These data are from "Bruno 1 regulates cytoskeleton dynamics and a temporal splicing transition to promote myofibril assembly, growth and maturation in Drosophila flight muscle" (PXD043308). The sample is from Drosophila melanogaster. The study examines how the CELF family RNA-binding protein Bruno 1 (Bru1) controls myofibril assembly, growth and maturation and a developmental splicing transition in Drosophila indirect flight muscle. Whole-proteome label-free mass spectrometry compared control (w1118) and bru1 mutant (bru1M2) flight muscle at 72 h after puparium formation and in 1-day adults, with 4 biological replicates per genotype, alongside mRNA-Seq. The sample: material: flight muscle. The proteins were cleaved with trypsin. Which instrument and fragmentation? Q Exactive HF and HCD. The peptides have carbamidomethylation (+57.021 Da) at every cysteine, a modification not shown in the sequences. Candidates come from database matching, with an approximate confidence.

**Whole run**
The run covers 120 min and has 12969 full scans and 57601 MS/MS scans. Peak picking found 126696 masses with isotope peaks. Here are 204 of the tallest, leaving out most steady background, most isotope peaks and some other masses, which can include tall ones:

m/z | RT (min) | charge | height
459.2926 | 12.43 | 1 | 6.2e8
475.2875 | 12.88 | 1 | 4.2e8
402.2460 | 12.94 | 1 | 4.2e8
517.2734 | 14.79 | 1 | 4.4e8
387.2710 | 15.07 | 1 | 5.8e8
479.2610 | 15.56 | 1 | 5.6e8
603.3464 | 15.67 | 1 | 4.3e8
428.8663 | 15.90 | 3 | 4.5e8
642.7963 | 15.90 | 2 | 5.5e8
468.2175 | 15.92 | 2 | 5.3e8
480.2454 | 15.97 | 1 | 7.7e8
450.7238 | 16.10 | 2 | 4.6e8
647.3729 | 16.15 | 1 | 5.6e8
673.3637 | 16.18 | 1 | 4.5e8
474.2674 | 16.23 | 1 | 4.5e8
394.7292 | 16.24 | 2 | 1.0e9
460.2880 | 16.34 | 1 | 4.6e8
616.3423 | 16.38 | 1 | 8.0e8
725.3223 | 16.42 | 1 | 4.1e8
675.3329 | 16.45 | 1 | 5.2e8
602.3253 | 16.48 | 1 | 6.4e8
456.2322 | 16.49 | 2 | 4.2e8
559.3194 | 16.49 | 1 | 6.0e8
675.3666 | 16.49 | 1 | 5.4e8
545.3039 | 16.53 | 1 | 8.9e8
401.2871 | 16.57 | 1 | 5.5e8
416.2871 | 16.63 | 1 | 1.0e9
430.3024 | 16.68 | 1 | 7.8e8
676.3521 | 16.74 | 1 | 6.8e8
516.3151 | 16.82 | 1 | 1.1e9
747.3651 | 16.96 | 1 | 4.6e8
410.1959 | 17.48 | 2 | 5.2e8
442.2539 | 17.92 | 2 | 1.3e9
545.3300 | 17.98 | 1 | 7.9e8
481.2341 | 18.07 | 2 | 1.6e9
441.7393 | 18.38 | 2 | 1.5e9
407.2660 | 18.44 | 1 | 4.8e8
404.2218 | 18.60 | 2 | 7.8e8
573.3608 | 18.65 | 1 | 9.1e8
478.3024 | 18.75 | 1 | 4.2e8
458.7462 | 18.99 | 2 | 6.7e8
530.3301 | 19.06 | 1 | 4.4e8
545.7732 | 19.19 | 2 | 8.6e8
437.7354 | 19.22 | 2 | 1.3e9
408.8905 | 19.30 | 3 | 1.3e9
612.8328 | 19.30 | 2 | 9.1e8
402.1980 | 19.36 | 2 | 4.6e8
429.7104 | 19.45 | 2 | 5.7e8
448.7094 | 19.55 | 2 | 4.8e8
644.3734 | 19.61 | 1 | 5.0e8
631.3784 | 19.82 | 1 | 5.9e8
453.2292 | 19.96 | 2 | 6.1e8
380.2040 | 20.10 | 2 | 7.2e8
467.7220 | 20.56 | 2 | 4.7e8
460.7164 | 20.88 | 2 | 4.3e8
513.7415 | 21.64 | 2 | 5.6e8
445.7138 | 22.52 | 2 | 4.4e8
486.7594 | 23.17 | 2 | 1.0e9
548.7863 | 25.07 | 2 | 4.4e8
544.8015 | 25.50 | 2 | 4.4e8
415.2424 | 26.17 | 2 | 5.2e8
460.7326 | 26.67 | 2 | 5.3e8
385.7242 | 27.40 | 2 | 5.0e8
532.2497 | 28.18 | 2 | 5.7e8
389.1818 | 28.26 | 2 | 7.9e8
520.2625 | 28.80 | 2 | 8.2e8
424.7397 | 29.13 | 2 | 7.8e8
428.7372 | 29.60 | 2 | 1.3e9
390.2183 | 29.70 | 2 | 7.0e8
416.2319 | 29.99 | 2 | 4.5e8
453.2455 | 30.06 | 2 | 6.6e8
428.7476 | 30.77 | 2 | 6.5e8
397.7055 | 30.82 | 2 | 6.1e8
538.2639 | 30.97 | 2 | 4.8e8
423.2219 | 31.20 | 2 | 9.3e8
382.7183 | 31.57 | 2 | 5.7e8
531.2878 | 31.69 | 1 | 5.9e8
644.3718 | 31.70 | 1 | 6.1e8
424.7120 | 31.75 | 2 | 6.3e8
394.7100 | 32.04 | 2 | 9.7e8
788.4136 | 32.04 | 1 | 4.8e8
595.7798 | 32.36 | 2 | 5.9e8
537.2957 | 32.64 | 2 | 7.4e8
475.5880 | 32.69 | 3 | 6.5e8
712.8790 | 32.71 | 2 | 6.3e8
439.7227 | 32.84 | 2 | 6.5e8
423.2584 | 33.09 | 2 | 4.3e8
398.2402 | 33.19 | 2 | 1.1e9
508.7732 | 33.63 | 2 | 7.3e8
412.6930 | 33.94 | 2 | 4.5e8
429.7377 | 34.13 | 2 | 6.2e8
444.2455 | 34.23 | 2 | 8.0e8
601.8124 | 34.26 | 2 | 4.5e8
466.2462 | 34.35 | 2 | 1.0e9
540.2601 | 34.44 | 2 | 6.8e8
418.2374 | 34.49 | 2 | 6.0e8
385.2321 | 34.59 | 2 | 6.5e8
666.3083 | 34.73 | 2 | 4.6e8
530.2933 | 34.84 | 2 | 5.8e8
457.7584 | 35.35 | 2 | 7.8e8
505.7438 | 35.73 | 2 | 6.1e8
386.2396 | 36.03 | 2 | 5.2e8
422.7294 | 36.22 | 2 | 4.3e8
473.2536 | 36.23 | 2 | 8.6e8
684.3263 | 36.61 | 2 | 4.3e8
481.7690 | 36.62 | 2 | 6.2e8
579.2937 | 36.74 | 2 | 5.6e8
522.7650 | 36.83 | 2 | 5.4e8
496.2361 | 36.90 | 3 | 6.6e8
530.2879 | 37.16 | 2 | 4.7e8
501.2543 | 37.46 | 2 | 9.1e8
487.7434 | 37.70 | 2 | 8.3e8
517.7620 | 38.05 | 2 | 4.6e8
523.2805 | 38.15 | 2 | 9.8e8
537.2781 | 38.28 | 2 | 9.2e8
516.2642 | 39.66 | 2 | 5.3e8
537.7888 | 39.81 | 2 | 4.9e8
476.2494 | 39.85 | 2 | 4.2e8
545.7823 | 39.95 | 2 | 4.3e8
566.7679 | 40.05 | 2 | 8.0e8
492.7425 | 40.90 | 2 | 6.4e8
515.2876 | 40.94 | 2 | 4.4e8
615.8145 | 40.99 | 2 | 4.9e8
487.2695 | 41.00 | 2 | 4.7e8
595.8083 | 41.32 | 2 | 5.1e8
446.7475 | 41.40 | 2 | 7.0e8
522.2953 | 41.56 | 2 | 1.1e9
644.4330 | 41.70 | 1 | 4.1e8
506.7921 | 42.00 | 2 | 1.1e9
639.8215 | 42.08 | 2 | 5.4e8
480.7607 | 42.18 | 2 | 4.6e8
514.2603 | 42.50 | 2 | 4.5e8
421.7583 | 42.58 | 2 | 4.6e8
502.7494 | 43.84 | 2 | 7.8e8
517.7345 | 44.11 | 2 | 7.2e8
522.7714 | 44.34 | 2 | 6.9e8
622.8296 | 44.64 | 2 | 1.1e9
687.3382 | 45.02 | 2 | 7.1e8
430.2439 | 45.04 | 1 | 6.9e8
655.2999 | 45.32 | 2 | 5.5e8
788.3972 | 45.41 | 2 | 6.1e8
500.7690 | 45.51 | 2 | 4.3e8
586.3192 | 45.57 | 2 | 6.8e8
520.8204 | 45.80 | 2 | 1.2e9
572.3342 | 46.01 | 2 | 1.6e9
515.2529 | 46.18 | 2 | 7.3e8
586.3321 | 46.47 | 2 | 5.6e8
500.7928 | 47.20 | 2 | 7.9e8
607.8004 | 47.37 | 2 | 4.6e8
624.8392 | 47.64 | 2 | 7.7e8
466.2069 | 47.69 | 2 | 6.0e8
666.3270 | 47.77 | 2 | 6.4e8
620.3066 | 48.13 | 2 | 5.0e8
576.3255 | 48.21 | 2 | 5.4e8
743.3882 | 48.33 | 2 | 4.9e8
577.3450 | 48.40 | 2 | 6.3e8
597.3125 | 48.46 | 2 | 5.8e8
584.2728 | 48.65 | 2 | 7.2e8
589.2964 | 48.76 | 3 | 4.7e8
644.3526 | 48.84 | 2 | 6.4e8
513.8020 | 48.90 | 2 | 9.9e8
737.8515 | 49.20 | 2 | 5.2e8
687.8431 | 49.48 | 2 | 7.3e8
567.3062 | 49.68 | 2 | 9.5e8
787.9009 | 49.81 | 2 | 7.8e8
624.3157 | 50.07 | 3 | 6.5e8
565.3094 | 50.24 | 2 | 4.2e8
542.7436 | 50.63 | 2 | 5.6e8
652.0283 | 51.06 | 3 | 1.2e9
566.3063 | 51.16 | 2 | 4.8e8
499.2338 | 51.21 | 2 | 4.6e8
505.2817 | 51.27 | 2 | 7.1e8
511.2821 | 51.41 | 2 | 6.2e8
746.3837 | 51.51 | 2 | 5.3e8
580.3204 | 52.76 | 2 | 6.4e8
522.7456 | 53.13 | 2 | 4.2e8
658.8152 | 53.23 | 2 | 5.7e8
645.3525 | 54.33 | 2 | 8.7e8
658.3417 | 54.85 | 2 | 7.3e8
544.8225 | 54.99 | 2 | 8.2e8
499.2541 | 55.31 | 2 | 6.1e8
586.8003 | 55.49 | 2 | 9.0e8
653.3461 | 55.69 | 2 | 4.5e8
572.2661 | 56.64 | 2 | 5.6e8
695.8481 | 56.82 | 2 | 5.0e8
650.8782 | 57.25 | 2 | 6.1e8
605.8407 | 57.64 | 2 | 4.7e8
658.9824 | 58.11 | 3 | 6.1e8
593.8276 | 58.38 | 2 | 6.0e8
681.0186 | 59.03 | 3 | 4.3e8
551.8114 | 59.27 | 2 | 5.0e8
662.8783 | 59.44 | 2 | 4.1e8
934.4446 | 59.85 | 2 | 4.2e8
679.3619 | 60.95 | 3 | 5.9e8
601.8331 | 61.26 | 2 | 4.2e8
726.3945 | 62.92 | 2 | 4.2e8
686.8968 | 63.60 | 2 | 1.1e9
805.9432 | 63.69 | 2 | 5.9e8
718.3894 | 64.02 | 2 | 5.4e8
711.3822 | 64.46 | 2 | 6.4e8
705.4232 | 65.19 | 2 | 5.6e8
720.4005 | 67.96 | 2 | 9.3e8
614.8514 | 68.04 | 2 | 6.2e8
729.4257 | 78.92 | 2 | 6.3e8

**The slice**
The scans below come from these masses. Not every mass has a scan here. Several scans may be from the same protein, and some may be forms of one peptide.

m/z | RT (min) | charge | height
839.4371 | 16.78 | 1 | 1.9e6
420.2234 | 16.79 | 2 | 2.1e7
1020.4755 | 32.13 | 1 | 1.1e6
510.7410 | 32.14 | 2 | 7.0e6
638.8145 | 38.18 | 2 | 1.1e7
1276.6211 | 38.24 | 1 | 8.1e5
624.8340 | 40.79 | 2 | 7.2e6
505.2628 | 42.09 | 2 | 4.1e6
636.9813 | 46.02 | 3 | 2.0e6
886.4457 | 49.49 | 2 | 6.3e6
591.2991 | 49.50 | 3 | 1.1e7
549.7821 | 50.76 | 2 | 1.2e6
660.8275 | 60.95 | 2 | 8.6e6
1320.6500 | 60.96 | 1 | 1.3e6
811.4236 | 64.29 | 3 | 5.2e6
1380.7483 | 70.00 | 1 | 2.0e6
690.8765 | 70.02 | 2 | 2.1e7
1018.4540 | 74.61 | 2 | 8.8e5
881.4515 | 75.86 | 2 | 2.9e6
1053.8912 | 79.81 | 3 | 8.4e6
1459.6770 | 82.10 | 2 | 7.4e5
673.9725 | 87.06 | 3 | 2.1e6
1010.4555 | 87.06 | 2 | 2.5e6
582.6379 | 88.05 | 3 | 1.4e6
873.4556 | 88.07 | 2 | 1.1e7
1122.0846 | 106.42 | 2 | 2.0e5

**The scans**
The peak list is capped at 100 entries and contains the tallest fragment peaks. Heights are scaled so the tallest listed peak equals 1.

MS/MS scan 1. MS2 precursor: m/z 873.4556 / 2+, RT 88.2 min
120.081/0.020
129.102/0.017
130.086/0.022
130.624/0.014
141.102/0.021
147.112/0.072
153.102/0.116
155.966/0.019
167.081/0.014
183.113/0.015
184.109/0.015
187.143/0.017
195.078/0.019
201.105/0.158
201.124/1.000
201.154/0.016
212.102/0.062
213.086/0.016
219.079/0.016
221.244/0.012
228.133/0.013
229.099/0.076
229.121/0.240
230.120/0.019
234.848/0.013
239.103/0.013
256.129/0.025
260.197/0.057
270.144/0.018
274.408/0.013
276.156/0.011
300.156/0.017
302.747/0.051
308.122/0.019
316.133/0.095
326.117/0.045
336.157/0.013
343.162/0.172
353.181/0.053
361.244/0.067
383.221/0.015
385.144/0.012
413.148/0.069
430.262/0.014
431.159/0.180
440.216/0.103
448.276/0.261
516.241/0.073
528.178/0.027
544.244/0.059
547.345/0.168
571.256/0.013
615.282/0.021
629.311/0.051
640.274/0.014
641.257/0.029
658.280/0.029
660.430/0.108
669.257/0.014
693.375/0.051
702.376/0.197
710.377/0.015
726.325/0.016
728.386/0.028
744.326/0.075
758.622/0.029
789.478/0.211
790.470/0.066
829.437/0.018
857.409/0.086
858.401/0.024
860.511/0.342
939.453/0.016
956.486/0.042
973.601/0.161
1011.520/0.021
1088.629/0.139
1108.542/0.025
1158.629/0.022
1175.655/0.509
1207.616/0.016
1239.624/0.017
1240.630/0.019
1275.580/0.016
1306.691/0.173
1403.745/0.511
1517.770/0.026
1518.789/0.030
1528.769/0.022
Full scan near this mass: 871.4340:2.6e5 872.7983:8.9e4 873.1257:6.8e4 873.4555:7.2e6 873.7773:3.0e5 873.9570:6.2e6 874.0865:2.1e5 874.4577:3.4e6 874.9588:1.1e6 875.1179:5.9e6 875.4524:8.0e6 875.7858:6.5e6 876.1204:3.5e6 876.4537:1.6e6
Ion assignments: 147.112 = y1 +K; 260.197 = y2 +I; 361.244 = y3 +T; 448.276 = y4 +S; 547.345 = y5 +V; 660.430 = y6 +I; 789.478 = y7 +E; 860.511 = y8 +A; 973.601 = y9 +L; 1088.629 = y10 +D; 1175.655 = y11 +S; 1306.691 = y12 +M; 1403.745 = y13 +P; 702.376 = y13²⁺; 1517.770 = y14 +N; 229.121 = b2 +DI; 343.162 = b3 +N; 440.216 = b4 +P; 571.256 = b5 +M; 658.280 = b6 +S; 129.102 = y1-H2O; 130.086 = y1-NH3; 430.262 = y4-H2O; 1158.629 = y11-NH3; 693.375 = y13-H2O²⁺; 640.274 = b6-H2O; 641.257 = b6-NH3; 201.124 = a2; 184.109 = internal NP-CO; 201.105 = internal PM-CO; 212.102 = internal NP; 219.079 = internal MS; 228.133 = internal IN; 229.099 = internal PM; 300.156 = internal DLA; 316.133 = internal PMS; 431.159 = internal PMSD; 544.244 = internal PMSDL; 615.282 = internal PMSDLA
Proposed peptides:
* DINPMSDLAEIVSTIK [0.99]
Source protein: Malic enzyme (Men-b, E1JIZ4)

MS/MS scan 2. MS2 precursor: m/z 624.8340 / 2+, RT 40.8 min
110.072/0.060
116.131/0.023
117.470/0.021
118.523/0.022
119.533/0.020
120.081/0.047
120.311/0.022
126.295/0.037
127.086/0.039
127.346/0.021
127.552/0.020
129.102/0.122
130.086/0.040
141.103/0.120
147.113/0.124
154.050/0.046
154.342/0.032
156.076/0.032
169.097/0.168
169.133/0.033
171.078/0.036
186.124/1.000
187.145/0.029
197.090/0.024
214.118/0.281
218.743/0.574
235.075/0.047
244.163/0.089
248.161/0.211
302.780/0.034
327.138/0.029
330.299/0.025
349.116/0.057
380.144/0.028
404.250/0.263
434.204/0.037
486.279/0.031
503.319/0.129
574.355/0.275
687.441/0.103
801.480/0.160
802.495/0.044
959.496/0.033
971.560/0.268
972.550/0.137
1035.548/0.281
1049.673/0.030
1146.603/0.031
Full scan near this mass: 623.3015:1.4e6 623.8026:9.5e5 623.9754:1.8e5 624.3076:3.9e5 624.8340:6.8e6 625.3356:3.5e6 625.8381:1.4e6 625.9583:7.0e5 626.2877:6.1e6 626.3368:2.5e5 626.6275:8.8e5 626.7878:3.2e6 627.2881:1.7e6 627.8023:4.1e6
Ion assignments: 147.113 = y1 +K; 248.161 = y2 +T; 404.250 = y4 +GV; 503.319 = y5 +V; 574.355 = y6 +A; 687.441 = y7 +I; 801.480 = y8 +N; 1035.548 = y10 +SM[Oxidation]; 214.118 = b2 +NV; 129.102 = y1-H2O; 130.086 = y1-NH3; 197.090 = b2-NH3; 186.124 = a2; 235.075 = internal SM[Oxidation]; 349.116 = internal SM[Oxidation]N
Proposed peptides:
* NVSM[Oxidation]NIAVGVTK [0.99]
Source protein: Malic enzyme (Men-b, E1JIZ4)

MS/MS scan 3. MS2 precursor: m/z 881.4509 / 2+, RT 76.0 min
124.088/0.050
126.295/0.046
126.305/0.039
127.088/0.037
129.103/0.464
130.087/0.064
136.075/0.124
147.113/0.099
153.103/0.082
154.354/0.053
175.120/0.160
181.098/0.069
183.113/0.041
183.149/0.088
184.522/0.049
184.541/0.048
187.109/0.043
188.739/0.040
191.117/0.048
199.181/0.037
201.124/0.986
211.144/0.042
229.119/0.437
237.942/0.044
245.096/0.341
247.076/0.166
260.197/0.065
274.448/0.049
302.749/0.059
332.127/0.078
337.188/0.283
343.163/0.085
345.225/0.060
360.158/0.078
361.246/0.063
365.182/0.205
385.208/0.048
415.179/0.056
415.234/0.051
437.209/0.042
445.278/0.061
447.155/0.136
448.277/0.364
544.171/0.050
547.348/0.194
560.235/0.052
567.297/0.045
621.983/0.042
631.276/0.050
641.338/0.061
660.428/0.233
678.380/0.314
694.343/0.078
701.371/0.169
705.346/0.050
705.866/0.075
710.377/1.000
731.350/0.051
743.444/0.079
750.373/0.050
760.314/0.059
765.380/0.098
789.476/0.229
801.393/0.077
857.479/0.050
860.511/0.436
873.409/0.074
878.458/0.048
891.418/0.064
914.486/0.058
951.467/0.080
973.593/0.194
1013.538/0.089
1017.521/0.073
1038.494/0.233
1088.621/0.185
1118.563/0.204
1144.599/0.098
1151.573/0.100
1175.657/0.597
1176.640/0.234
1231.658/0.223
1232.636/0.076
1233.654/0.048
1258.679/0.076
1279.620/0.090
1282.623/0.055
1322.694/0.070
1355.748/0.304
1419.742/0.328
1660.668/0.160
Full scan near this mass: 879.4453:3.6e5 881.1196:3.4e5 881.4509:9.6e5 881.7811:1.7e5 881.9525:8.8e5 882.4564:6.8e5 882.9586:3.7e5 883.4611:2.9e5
Against scan 1, this peptide measures about 15.99 Da heavier. Recurring here: that scan's y4, y5, y6, y7, y8, y9, y10 and y11. Shifted by that mass, divided by the ion's charge: that scan's y12 to 1322.694, y13 to 1419.742, y13²⁺ to 710.377.
Ion assignments: 147.113 = y1 +K; 260.197 = y2 +I; 361.246 = y3 +T; 448.277 = y4 +S; 547.348 = y5 +V; 660.428 = y6 +I; 789.476 = y7 +E; 860.511 = y8 +A; 973.593 = y9 +L; 1088.621 = y10 +D; 1175.657 = y11 +S; 1322.694 = y12 +M[Oxidation]; 1419.742 = y13 +P; 710.377 = y13²⁺; 229.119 = b2 +DI; 343.163 = b3 +N; 129.103 = y1-H2O; 130.087 = y1-NH3; 1355.748 = y13-CH4SO; 678.380 = y13-CH4SO²⁺; 701.371 = y13-H2O²⁺; 201.124 = a2; 187.109 = internal VS; 245.096 = internal PM[Oxidation]; 332.127 = internal PM[Oxidation]S; 447.155 = internal PM[Oxidation]SD; 631.276 = internal PM[Oxidation]SDLA
Proposed peptides:
* DINPM[Oxidation]SDLAEIVSTIK [0.99]
Source protein: Malic enzyme (Men-b, E1JIZ4)

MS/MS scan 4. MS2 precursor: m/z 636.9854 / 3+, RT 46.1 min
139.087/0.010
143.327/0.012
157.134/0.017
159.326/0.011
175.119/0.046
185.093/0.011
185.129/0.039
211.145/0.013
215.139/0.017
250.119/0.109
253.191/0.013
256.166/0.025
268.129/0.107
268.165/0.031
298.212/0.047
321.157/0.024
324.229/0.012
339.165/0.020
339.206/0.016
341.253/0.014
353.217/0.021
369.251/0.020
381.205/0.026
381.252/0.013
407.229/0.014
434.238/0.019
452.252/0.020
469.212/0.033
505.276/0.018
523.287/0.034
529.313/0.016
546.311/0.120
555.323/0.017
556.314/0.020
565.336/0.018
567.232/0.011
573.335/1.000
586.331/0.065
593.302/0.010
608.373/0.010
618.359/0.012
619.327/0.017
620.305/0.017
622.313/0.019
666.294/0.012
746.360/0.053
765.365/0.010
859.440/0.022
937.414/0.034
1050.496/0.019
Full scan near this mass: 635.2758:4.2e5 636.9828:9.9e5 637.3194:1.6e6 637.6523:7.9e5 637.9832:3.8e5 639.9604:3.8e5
Ion assignments: 175.119 = y1 +R; 586.331 = y5; 746.360 = y6 +C; 859.440 = y7 +I; 567.232 = b4; 666.294 = b5 +V; 765.365 = b6 +V; 937.414 = b8 +GD; 469.212 = b8²⁺; 1050.496 = b9 +I
Proposed peptides:
* HYHEVVGDIICPSQVR [0.90]
Source protein: Malic enzyme (Men-b, E1JIZ4)

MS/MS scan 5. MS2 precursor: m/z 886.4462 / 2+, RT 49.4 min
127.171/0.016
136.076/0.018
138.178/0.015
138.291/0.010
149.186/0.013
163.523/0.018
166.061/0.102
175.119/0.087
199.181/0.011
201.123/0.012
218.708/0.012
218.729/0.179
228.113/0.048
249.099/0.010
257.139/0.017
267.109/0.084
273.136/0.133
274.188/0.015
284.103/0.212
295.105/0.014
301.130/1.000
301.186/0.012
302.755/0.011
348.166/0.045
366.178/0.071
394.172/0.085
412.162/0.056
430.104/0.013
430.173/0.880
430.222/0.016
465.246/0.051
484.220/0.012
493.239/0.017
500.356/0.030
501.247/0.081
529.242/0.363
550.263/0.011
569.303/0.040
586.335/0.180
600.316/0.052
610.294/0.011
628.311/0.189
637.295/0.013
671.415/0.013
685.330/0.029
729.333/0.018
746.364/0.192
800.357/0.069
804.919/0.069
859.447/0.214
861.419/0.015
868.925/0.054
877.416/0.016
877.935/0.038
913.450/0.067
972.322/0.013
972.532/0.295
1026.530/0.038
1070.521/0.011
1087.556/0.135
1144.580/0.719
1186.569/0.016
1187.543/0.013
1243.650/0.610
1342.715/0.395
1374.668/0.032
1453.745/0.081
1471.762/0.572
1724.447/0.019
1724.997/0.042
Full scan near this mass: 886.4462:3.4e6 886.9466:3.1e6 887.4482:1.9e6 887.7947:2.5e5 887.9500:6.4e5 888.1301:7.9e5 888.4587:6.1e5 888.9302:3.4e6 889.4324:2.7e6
Against scan 4, this peptide measures about 137.06 Da lighter. Recurring here: scan 4's y1, y5, y6 and y7. Moved by the same mass: scan 4's b4 to 430.173 (b3 here), b5 to 529.242 (b4 here), b6 to 628.311 (b5 here), b8 to 800.357 (b7 here), b9 to 913.450 (b8 here).
Ion assignments: 175.119 = y1 +R; 274.188 = y2 +V; 586.335 = y5 +PSQ; 746.364 = y6 +C; 859.447 = y7 +I; 972.532 = y8 +I; 1087.556 = y9 +D; 1144.580 = y10 +G; 1243.650 = y11 +V; 1342.715 = y12 +V; 1471.762 = y13 +E; 804.919 = y14²⁺ +H; 301.130 = b2 +YH; 430.173 = b3 +E; 529.242 = b4 +V; 628.311 = b5 +V; 685.330 = b6 +G; 800.357 = b7 +D; 913.450 = b8 +I; 1026.530 = b9 +I; 1186.569 = b10 +C; 569.303 = y5-NH3; 729.333 = y6-NH3; 1070.521 = y9-NH3; 1453.745 = y13-H2O; 412.162 = b3-H2O; 610.294 = b5-H2O; 273.136 = a2; 501.247 = a4; 600.316 = a5; 877.935 = p-NH3²⁺; 249.099 = internal HE-H2O; 267.109 = internal HE; 348.166 = internal HEV-H2O; 366.178 = internal HEV; 465.246 = internal HEVV; 136.076 = Y immonium
Proposed peptides:
* YHEVVGDIICPSQVR [0.99]
Source protein: Malic enzyme (Men-b, E1JIZ4)

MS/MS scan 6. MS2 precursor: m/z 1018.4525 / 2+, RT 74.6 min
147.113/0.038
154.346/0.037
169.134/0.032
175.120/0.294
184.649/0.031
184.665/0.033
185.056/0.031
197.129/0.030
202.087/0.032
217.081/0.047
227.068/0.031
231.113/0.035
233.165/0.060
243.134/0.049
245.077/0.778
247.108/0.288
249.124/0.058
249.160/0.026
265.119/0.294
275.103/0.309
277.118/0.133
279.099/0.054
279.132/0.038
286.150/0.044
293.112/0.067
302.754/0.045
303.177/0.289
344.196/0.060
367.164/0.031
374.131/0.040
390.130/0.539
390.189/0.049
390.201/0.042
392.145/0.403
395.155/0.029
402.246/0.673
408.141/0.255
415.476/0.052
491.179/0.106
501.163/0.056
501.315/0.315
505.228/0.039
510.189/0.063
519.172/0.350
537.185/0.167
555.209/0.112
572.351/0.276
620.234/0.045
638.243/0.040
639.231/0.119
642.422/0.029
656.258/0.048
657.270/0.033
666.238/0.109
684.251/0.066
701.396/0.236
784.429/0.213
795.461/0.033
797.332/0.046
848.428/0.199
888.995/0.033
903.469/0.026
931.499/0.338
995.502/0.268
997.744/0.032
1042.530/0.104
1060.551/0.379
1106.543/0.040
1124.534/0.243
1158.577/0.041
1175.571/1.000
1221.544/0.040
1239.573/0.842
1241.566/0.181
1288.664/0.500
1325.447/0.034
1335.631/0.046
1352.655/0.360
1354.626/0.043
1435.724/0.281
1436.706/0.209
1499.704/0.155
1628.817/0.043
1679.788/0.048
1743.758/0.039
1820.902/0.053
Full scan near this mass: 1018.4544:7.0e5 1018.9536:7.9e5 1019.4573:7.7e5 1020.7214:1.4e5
Ion assignments: 175.120 = y1 +R; 303.177 = y2 +Q; 402.246 = y3 +V; 501.315 = y4 +V; 572.351 = y5 +A; 701.396 = y6 +E; 848.428 = y7 +M[Oxidation]; 995.502 = y8 +F; 1124.534 = y9 +E; 1239.573 = y10 +D; 1352.655 = y11 +I; 1499.704 = y12 +F; 1743.758 = y14 +DE; 293.112 = b2 +EY; 408.141 = b3 +D; 537.185 = b4 +E; 684.251 = b5 +F; 797.332 = b6 +I; 286.150 = y2-NH3; 784.429 = y7-CH4SO; 931.499 = y8-CH4SO; 1106.543 = y9-H2O; 1175.571 = y10-CH4SO; 1221.544 = y10-H2O; 1335.631 = y11-NH3; 1435.724 = y12-CH4SO; 1679.788 = y14-CH4SO; 275.103 = b2-H2O; 390.130 = b3-H2O; 519.172 = b4-H2O; 666.238 = b5-H2O; 265.119 = a2; 656.258 = a5; 217.081 = internal DE-CO; 227.068 = internal DE-H2O; 245.077 = internal DE; 249.124 = internal EF-CO; 277.118 = internal EF; 279.099 = internal YD; 390.201 = internal EFI; 392.145 = internal DEF; 505.228 = internal DEFI; 555.209 = internal YDEF
Proposed peptides:
* EYDEFIDEFM[Oxidation]EAVVQR [0.99]
Source protein: Malic enzyme (Men-b, E1JIZ4)

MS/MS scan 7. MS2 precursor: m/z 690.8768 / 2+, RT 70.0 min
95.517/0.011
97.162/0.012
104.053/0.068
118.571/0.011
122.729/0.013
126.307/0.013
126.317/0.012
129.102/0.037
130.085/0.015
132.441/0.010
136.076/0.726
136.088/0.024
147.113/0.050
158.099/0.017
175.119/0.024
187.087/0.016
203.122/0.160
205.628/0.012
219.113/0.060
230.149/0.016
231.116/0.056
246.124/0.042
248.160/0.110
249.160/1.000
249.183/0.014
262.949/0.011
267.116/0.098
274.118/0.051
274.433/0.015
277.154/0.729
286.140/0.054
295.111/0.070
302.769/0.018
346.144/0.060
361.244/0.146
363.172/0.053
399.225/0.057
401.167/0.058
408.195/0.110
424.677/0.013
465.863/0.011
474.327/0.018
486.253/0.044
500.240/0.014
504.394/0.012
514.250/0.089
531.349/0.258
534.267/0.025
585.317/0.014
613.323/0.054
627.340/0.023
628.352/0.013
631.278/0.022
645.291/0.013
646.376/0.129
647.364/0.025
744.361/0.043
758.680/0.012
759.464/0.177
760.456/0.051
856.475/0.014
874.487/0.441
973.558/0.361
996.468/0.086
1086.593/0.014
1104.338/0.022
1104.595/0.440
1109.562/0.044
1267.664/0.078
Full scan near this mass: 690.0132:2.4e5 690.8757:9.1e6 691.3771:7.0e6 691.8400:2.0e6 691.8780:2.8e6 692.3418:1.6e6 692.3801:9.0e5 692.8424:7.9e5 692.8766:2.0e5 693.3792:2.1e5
Ion assignments: 147.113 = y1 +K; 248.160 = y2 +T; 361.244 = y3 +L; 474.327 = y4 +L; 531.349 = y5 +G; 646.376 = y6 +D; 759.464 = y7 +I; 874.487 = y8 +D; 973.558 = y9 +V; 1104.595 = y10 +M; 1267.664 = y11 +Y; 277.154 = b2 +IY; 408.195 = b3 +M; 129.102 = y1-H2O; 130.085 = y1-NH3; 230.149 = y2-H2O; 856.475 = y8-H2O; 1086.593 = y10-H2O; 249.160 = a2; 203.122 = internal MV-CO; 231.116 = internal MV; 267.116 = internal YM-CO; 286.140 = internal IDG; 295.111 = internal YM; 346.144 = internal MVD; 399.225 = internal IDGL; 401.167 = internal DIDG; 104.053 = M immonium; 136.076 = Y immonium
Proposed peptides:
* IYMVDIDGLLTK [0.99]
Source protein: Malic enzyme (Men-b, E1JIZ4)

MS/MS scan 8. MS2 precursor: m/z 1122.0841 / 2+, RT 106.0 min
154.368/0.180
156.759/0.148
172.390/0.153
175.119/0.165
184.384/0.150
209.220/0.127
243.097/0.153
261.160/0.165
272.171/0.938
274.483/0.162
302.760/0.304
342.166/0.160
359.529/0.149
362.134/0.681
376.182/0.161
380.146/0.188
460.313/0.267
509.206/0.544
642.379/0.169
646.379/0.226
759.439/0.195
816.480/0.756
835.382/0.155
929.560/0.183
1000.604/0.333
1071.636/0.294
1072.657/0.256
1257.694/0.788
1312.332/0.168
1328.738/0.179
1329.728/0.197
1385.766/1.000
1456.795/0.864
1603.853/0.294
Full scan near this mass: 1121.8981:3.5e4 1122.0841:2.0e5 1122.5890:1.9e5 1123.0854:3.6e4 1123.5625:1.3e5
Ion assignments: 460.313 = y4; 646.379 = y6 +AD; 816.480 = y8 +GI; 929.560 = y9 +I; 1000.604 = y10 +A; 1071.636 = y11 +A; 1257.694 = y13 +GE; 1328.738 = y14 +A; 1385.766 = y15 +G; 1456.795 = y16 +A; 1603.853 = y17 +F; 380.146 = b3 +DYT; 362.134 = b3-H2O; 509.206 = b4-H2O; 261.160 = internal FL
Proposed peptides:
* DYTFLFAGAGEAAIGIADLTVK [0.99]
Source protein: Malic enzyme (Men-b, E1JIZ4)

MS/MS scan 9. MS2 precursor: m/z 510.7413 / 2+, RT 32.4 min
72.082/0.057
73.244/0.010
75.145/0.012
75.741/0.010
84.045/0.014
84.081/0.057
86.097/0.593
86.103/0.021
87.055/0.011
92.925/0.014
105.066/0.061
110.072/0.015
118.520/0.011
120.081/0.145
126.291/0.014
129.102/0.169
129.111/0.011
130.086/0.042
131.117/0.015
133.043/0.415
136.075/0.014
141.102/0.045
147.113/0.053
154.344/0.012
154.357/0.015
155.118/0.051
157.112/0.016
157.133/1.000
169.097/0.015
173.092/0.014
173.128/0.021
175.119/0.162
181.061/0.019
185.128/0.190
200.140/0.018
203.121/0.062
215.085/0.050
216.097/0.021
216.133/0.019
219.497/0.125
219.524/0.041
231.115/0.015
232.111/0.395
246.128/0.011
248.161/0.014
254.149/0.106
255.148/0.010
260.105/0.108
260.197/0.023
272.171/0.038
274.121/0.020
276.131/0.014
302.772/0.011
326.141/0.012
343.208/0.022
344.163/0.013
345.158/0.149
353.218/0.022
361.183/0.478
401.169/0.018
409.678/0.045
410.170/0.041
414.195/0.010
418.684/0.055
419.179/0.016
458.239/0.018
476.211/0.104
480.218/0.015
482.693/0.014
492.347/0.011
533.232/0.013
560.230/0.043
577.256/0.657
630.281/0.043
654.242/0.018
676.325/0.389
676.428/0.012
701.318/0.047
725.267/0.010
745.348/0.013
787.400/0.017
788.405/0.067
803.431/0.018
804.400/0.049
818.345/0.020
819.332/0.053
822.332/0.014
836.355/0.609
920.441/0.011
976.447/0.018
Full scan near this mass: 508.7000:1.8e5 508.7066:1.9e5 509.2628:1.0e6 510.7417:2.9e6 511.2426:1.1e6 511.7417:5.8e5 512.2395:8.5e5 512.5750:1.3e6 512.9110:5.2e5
Ion assignments: 175.119 = y1 +R; 361.183 = y3 +GE; 476.211 = y4 +D; 577.256 = y5 +T; 676.325 = y6 +V; 836.355 = y7 +C; 418.684 = y7²⁺; 185.128 = b2 +AI; 345.158 = b3 +C; 560.230 = y5-NH3; 818.345 = y7-H2O; 819.332 = y7-NH3; 409.678 = y7-H2O²⁺; 410.170 = y7-NH3²⁺; 157.133 = a2; 232.111 = internal CV-CO; 246.128 = internal IC-CO; 260.105 = internal CV; 274.121 = internal IC; 72.082 = V immonium; 84.045 = E-H2O immonium; 86.097 = L/I immonium; 133.043 = C(cam) immonium
Proposed peptides:
* AICVTDGER [0.99]
Source protein: Malic enzyme (Men-b, E1JIZ4)

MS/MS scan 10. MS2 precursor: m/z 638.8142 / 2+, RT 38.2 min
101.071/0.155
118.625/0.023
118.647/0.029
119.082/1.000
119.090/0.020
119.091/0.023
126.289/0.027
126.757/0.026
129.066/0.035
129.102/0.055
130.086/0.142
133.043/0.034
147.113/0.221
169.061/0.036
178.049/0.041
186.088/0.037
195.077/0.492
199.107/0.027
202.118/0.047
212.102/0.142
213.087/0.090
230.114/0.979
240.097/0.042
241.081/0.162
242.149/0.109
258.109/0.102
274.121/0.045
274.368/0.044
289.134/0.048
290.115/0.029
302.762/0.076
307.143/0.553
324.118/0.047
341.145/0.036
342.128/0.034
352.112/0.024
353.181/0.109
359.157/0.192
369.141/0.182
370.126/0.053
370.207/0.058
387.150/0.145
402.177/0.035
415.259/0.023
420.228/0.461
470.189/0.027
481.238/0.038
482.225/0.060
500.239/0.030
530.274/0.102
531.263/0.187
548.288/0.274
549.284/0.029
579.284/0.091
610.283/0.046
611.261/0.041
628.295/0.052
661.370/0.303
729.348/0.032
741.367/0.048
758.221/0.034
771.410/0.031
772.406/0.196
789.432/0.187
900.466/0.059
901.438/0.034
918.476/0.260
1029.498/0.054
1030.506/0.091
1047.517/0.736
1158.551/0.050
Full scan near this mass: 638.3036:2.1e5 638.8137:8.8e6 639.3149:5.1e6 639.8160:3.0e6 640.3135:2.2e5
Ion assignments: 147.113 = y1 +K; 307.143 = y2 +C; 420.228 = y3 +L; 548.288 = y4 +Q; 661.370 = y5 +L; 789.432 = y6 +Q; 918.476 = y7 +E; 1047.517 = y8 +E; 230.114 = b2 +TQ; 359.157 = b3 +E; 729.348 = b6 +EQL; 129.102 = y1-H2O; 130.086 = y1-NH3; 289.134 = y2-H2O; 290.115 = y2-NH3; 530.274 = y4-H2O; 531.263 = y4-NH3; 772.406 = y6-NH3; 900.466 = y7-H2O; 901.438 = y7-NH3; 1029.498 = y8-H2O; 1158.551 = y9-NH3; 579.284 = y9-H2O²⁺; 212.102 = b2-H2O; 213.087 = b2-NH3; 341.145 = b3-H2O; 342.128 = b3-NH3; 470.189 = b4-H2O; 202.118 = a2; 240.097 = internal QE-H2O; 242.149 = internal QL; 258.109 = internal QE; 274.121 = internal LC; 369.141 = internal QEE-H2O; 370.207 = internal QLQ; 387.150 = internal QEE; 500.239 = internal EEQL; 101.071 = Q immonium; 133.043 = C(cam) immonium
Proposed peptides:
* TQEEQLQLCK [0.99]
Source protein: Malic enzyme (Men-b, E1JIZ4)

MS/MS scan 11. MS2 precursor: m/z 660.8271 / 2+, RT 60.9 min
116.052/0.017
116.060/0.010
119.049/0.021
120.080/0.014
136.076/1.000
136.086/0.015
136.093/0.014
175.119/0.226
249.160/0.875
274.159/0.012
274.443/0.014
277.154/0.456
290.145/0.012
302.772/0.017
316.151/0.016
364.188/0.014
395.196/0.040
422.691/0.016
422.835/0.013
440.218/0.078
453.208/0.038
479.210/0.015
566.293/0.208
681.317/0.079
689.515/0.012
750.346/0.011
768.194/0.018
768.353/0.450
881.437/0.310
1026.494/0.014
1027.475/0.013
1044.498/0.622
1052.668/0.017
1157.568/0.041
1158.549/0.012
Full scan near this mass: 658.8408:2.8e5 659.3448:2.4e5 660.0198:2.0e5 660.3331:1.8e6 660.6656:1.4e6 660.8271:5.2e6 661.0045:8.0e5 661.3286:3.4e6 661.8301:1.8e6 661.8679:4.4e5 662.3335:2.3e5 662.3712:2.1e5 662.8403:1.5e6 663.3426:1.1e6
Ion assignments: 175.119 = y1 +R; 290.145 = y2 +D; 453.208 = y3 +Y; 566.293 = y4 +L; 681.317 = y5 +D; 768.353 = y6 +S; 881.437 = y7 +L; 1044.498 = y8 +Y; 277.154 = b2 +YL; 440.218 = b3 +Y; 750.346 = y6-H2O; 1026.494 = y8-H2O; 1027.475 = y8-NH3; 249.160 = a2; 316.151 = internal LSD; 364.188 = internal YLS; 479.210 = internal YLSD; 136.076 = Y immonium
Proposed peptides:
* YLYLSDLYDR [0.99]
Source protein: Malic enzyme (Men-b, E1JIZ4)

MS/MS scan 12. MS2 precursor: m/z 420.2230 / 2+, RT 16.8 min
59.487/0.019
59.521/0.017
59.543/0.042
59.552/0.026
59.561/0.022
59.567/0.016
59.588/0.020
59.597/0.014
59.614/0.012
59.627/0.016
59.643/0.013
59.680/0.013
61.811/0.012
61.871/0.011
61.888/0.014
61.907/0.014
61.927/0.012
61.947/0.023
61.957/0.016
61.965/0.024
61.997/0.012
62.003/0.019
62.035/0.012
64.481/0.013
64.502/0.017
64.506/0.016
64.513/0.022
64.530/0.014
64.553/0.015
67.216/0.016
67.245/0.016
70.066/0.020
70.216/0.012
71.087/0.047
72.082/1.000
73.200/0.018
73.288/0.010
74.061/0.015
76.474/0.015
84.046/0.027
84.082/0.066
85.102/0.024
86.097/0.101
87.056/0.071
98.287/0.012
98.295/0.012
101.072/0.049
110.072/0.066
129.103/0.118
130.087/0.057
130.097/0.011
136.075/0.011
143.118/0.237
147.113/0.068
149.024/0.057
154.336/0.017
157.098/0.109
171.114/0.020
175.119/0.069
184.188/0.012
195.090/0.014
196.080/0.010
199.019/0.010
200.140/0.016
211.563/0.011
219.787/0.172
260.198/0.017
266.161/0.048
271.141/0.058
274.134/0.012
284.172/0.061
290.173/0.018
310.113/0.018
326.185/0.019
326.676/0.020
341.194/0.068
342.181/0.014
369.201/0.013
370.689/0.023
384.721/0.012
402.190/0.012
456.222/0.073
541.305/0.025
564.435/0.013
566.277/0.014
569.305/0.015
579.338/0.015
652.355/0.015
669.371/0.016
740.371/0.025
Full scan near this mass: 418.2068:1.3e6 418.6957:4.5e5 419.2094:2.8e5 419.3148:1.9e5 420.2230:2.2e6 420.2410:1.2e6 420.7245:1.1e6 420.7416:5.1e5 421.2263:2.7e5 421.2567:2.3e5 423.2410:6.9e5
Ion assignments: 147.113 = y1 +K; 284.172 = y2 +H; 341.194 = y3 +G; 456.222 = y4 +D; 569.305 = y5 +L; 342.181 = y6²⁺ +N; 740.371 = y7 +G; 370.689 = y7²⁺; 157.098 = b2 +VG; 271.141 = b3 +N; 130.087 = y1-NH3; 266.161 = y2-H2O; 129.103 = a2; 195.090 = internal GH; 310.113 = internal DGH; 72.082 = V immonium; 84.082 = K-NH3 immonium; 86.097 = L/I immonium; 87.056 = N immonium; 110.072 = H immonium
Proposed peptides:
* VGNLDGHK [0.99]
Source protein: Malic enzyme (Men-b, E1JIZ4)

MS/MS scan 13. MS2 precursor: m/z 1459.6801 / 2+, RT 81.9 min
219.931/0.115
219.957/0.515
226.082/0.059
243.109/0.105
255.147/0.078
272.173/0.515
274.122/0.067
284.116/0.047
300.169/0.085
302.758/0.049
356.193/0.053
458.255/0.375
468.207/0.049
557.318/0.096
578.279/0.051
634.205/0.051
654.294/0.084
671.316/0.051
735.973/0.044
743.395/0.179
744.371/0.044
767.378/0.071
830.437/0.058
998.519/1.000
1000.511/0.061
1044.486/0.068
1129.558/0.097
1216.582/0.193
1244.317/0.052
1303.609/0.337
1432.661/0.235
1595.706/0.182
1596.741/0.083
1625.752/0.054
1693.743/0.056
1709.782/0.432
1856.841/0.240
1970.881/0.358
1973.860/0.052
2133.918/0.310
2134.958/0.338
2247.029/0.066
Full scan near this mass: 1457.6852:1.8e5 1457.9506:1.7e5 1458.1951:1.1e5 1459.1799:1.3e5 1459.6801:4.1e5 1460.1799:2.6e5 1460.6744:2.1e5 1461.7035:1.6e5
Ion assignments: 272.173 = y2 +PR; 458.255 = y3 +W; 557.318 = y4 +V; 743.395 = y5 +W; 830.437 = y6 +S; 998.519 = y8 +PA; 1129.558 = y9 +M; 1216.582 = y10 +S; 1303.609 = y11 +S; 1432.661 = y12 +E; 1595.706 = y13 +Y; 1709.782 = y14 +N; 1856.841 = y15 +F; 1970.881 = y16 +N; 2133.918 = y17 +Y; 2247.029 = y18 +L; 300.169 = b2 +WL; 671.316 = b5 +ENQ; 255.147 = y2-NH3; 654.294 = b5-NH3; 767.378 = b6-NH3; 1044.486 = b8-NH3; 1596.741 = b12-H2O; 243.109 = internal NQ; 356.193 = internal NQL
Proposed peptides:
* WLENQLYNFNYESSMPASWVWPR picked at isotope +1 [0.99]
Source protein: Malic enzyme (Men-b, E1JIZ4)

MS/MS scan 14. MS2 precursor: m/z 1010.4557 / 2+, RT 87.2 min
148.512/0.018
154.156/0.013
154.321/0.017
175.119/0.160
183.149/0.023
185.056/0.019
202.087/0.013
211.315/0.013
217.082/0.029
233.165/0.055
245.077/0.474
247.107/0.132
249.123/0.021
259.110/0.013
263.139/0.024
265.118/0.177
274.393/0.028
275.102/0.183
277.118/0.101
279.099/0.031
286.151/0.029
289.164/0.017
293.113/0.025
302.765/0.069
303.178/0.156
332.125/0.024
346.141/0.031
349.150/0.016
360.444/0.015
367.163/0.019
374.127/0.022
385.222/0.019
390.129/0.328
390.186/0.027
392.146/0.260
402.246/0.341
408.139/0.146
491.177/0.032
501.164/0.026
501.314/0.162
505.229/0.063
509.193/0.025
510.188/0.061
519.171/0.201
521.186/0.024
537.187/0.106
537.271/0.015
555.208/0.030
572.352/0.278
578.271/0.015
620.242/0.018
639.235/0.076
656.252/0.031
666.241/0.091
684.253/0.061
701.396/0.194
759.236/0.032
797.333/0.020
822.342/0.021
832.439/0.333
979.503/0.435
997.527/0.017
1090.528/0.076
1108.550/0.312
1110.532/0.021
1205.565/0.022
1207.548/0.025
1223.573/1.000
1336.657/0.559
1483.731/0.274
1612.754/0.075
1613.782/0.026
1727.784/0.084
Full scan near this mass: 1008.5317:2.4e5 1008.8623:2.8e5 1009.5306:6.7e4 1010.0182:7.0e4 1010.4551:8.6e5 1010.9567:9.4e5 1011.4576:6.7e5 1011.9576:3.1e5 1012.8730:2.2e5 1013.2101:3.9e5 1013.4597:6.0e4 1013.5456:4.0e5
Against scan 6, this peptide measures about 15.99 Da lighter. Shared peaks include scan 6's b5, b6, y1, y2, y3, y4, y5 and y6. Moved by the same mass: that scan's y7 to 832.439, y8 to 979.503, y9 to 1108.550, y10 to 1223.573, y11 to 1336.657.
Ion assignments: 175.119 = y1 +R; 303.178 = y2 +Q; 402.246 = y3 +V; 501.314 = y4 +V; 572.352 = y5 +A; 701.396 = y6 +E; 832.439 = y7 +M; 979.503 = y8 +F; 1108.550 = y9 +E; 1223.573 = y10 +D; 1336.657 = y11 +I; 1483.731 = y12 +F; 1612.754 = y13 +E; 1727.784 = y14 +D; 293.113 = b2 +EY; 408.139 = b3 +D; 537.187 = b4 +E; 684.253 = b5 +F; 797.333 = b6 +I; 286.151 = y2-NH3; 385.222 = y3-NH3; 1090.528 = y9-H2O; 1205.565 = y10-H2O; 275.102 = b2-H2O; 390.129 = b3-H2O; 519.171 = b4-H2O; 666.241 = b5-H2O; 265.118 = a2; 656.252 = a5; 217.082 = internal DE-CO; 245.077 = internal DE; 249.123 = internal EF-CO; 259.110 = internal EF-H2O; 277.118 = internal EF; 279.099 = internal YD; 332.125 = internal MEA; 392.146 = internal DEF; 505.229 = internal DEFI; 555.208 = internal YDEF
Proposed peptides:
* EYDEFIDEFMEAVVQR [0.99]
Source protein: Malic enzyme (Men-b, E1JIZ4)

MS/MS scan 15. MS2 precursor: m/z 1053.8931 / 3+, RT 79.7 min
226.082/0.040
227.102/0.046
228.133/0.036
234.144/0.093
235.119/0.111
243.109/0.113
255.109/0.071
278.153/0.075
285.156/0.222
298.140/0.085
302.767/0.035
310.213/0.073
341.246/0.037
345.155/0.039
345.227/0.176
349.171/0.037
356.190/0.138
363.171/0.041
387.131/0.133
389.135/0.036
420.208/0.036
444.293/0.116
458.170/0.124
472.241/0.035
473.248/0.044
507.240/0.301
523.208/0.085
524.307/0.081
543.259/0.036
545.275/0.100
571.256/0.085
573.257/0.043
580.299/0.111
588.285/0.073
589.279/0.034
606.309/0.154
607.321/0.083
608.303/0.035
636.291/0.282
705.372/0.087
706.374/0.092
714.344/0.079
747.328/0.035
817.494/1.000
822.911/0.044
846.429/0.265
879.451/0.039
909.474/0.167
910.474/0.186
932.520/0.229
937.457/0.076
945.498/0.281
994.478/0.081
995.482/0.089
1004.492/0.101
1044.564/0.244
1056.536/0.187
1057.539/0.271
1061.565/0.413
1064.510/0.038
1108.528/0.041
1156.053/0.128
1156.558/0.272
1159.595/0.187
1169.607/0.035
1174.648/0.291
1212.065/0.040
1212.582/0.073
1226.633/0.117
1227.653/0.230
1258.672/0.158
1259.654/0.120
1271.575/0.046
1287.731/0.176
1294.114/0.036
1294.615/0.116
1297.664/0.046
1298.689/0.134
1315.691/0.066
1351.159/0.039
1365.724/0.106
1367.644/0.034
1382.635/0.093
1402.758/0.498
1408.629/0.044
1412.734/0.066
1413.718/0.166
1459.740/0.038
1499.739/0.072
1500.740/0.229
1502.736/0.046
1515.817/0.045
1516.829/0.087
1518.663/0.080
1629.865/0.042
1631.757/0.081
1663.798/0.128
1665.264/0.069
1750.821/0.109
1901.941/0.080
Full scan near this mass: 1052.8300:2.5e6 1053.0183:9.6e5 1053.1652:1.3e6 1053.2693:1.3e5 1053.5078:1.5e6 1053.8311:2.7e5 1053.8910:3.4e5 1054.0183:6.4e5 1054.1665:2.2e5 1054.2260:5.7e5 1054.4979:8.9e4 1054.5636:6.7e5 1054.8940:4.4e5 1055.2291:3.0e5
Ion assignments: 345.227 = y3 +GLR; 444.293 = y4 +V; 817.494 = y7 +PLY; 932.520 = y8 +D; 1061.565 = y9 +E; 1174.648 = y10 +L; 1287.731 = y11 +L; 1402.758 = y12 +D; 235.119 = b2 +PH; 523.208 = b4 +QC; 636.291 = b5 +L; 846.429 = b7 +PI; 945.498 = b8 +V; 473.248 = b8²⁺; 1044.564 = b9 +V; 1159.595 = b10 +D; 580.299 = b10²⁺; 1258.672 = b11 +V; 1315.691 = b12 +G; 822.911 = b15²⁺ +TNN; 879.451 = b16²⁺ +I; 1297.664 = b12-H2O; 228.133 = internal NI; 310.213 = internal PIV; 524.307 = internal PIVVD
Proposed peptides:
* PHQCLPIVVDVGTNNIDLLEDPLYVGLR [0.99]
Source protein: Malic enzyme (Men-b, E1JIZ4)

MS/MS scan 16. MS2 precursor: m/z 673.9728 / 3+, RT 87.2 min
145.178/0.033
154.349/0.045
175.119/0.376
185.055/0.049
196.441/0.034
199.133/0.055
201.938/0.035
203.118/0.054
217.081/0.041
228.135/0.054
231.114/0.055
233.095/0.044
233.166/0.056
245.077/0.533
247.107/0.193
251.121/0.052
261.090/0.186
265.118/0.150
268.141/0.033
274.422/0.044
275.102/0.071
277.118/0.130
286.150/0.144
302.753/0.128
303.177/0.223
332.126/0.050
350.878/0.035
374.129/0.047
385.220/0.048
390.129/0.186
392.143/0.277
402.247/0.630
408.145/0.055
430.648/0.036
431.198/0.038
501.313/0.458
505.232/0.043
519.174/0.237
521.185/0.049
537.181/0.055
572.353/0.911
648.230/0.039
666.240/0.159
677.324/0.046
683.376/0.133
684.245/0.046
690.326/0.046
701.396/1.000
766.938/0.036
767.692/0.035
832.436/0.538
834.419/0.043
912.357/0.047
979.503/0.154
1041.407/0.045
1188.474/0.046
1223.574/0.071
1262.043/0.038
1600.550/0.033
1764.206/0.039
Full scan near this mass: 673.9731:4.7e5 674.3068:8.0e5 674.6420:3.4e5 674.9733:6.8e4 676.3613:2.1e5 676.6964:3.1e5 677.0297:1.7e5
Same neutral mass as scan 14, in a different charge state and at about the same time. Recurring here: that scan's y2, y3, y4, y5, y6, y7, y8 and y10.
Ion assignments: 175.119 = y1 +R; 303.177 = y2 +Q; 402.247 = y3 +V; 501.313 = y4 +V; 572.353 = y5 +A; 701.396 = y6 +E; 832.436 = y7 +M; 979.503 = y8 +F; 1223.574 = y10 +DE; 408.145 = b3 +EYD; 537.181 = b4 +E; 684.245 = b5 +F; 912.357 = b7 +ID; 1041.407 = b8 +E; 1188.474 = b9 +F; 286.150 = y2-NH3; 385.220 = y3-NH3; 683.376 = y6-H2O; 275.102 = b2-H2O; 390.129 = b3-H2O; 519.174 = b4-H2O; 666.240 = b5-H2O; 265.118 = a2; 217.081 = internal DE-CO; 228.135 = internal VQ; 233.095 = internal ME-CO; 245.077 = internal DE; 261.090 = internal ME; 277.118 = internal EF; 332.126 = internal MEA; 392.143 = internal DEF; 431.198 = internal MEAV; 505.232 = internal DEFI
Proposed peptides:
* EYDEFIDEFMEAVVQR [0.99]
Source protein: Malic enzyme (Men-b, E1JIZ4)

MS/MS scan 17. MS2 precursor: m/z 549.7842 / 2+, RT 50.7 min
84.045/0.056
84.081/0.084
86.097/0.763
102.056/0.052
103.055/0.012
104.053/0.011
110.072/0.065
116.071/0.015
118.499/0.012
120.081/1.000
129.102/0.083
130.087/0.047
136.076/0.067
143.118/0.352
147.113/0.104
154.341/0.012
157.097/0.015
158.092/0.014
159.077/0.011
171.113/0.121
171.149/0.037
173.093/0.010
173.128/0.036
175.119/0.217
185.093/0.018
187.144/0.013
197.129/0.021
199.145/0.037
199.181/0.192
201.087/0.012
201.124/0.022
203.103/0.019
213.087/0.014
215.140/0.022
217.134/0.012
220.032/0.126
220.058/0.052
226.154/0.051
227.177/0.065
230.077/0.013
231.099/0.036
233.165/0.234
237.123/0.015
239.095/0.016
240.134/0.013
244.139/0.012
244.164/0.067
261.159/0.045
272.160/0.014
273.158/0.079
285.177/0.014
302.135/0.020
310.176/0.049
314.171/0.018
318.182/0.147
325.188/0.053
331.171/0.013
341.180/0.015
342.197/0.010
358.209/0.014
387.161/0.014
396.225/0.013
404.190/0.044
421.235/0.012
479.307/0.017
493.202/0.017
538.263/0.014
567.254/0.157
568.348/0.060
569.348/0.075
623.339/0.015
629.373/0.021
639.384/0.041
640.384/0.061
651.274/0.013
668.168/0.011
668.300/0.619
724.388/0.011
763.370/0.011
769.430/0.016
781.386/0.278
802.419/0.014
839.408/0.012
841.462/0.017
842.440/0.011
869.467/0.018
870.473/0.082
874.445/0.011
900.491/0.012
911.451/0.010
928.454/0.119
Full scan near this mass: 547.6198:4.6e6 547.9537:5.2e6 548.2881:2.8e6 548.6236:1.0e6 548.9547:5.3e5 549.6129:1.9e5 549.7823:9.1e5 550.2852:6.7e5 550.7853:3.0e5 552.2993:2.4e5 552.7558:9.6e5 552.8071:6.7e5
Ion assignments: 175.119 = y1 +R; 404.190 = y3 +ND; 567.254 = y4 +Y; 668.300 = y5 +T; 781.386 = y6 +I; 928.454 = y7 +F; 171.113 = b2 +GL; 318.182 = b3 +F; 158.092 = y1-NH3; 387.161 = y3-NH3; 651.274 = y5-NH3; 763.370 = y6-H2O; 143.118 = a2; 187.144 = internal IT-CO; 197.129 = internal IT-H2O; 215.140 = internal IT; 230.077 = internal ND; 233.165 = internal LF-CO; 261.159 = internal LF; 86.097 = L/I immonium; 120.081 = F immonium; 136.076 = Y immonium
Proposed peptides:
* GLFITYNDR [0.99]
Source protein: Malic enzyme (Men-b, E1JIZ4)

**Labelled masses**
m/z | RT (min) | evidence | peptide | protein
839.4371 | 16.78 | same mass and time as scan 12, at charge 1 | VGNLDGHK | Men-b
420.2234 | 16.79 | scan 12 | VGNLDGHK | Men-b
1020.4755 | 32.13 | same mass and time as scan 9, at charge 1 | AICVTDGER | Men-b
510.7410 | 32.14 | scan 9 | AICVTDGER | Men-b
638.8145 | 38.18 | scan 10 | TQEEQLQLCK | Men-b
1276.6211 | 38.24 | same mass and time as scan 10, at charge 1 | TQEEQLQLCK | Men-b
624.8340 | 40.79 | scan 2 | NVSM[Oxidation]NIAVGVTK | Men-b
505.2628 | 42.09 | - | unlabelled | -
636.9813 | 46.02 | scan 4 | HYHEVVGDIICPSQVR | Men-b
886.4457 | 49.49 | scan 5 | YHEVVGDIICPSQVR | Men-b
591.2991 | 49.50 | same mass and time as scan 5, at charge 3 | YHEVVGDIICPSQVR | Men-b
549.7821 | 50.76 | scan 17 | GLFITYNDR | Men-b
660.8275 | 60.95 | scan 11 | YLYLSDLYDR | Men-b
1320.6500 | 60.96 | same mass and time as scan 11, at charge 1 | YLYLSDLYDR | Men-b
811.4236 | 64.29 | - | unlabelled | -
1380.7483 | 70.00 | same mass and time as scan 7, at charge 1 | IYMVDIDGLLTK | Men-b
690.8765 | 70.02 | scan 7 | IYMVDIDGLLTK | Men-b
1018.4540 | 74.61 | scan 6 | EYDEFIDEFM[Oxidation]EAVVQR | Men-b
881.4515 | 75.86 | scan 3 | DINPM[Oxidation]SDLAEIVSTIK | Men-b
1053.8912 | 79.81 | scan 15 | PHQCLPIVVDVGTNNIDLLEDPLYVGLR | Men-b
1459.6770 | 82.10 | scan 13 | WLENQLYNFNYESSMPASWVWPR picked at isotope +1 | Men-b
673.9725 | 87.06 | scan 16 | EYDEFIDEFMEAVVQR | Men-b
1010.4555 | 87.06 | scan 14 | EYDEFIDEFMEAVVQR | Men-b
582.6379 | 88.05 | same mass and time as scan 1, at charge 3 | DINPMSDLAEIVSTIK | Men-b
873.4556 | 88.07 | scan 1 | DINPMSDLAEIVSTIK | Men-b
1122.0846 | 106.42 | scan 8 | DYTFLFAGAGEAAIGIADLTVK | Men-b

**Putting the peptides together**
- Scans 1, 2, 3, 4, 5, 6, 7, 8, 9, 10, 11, 12, 13, 14, 15, 16 and 17: 14 peptides of Malic enzyme (Men-b, E1JIZ4). These scans cover residues 37-52, 88-97, 110-119, 160-168, 185-193, 223-250, 258-273, 332-353, 369-380, 384-391, 397-412, 547-558 and 578-600 of its 624 residues.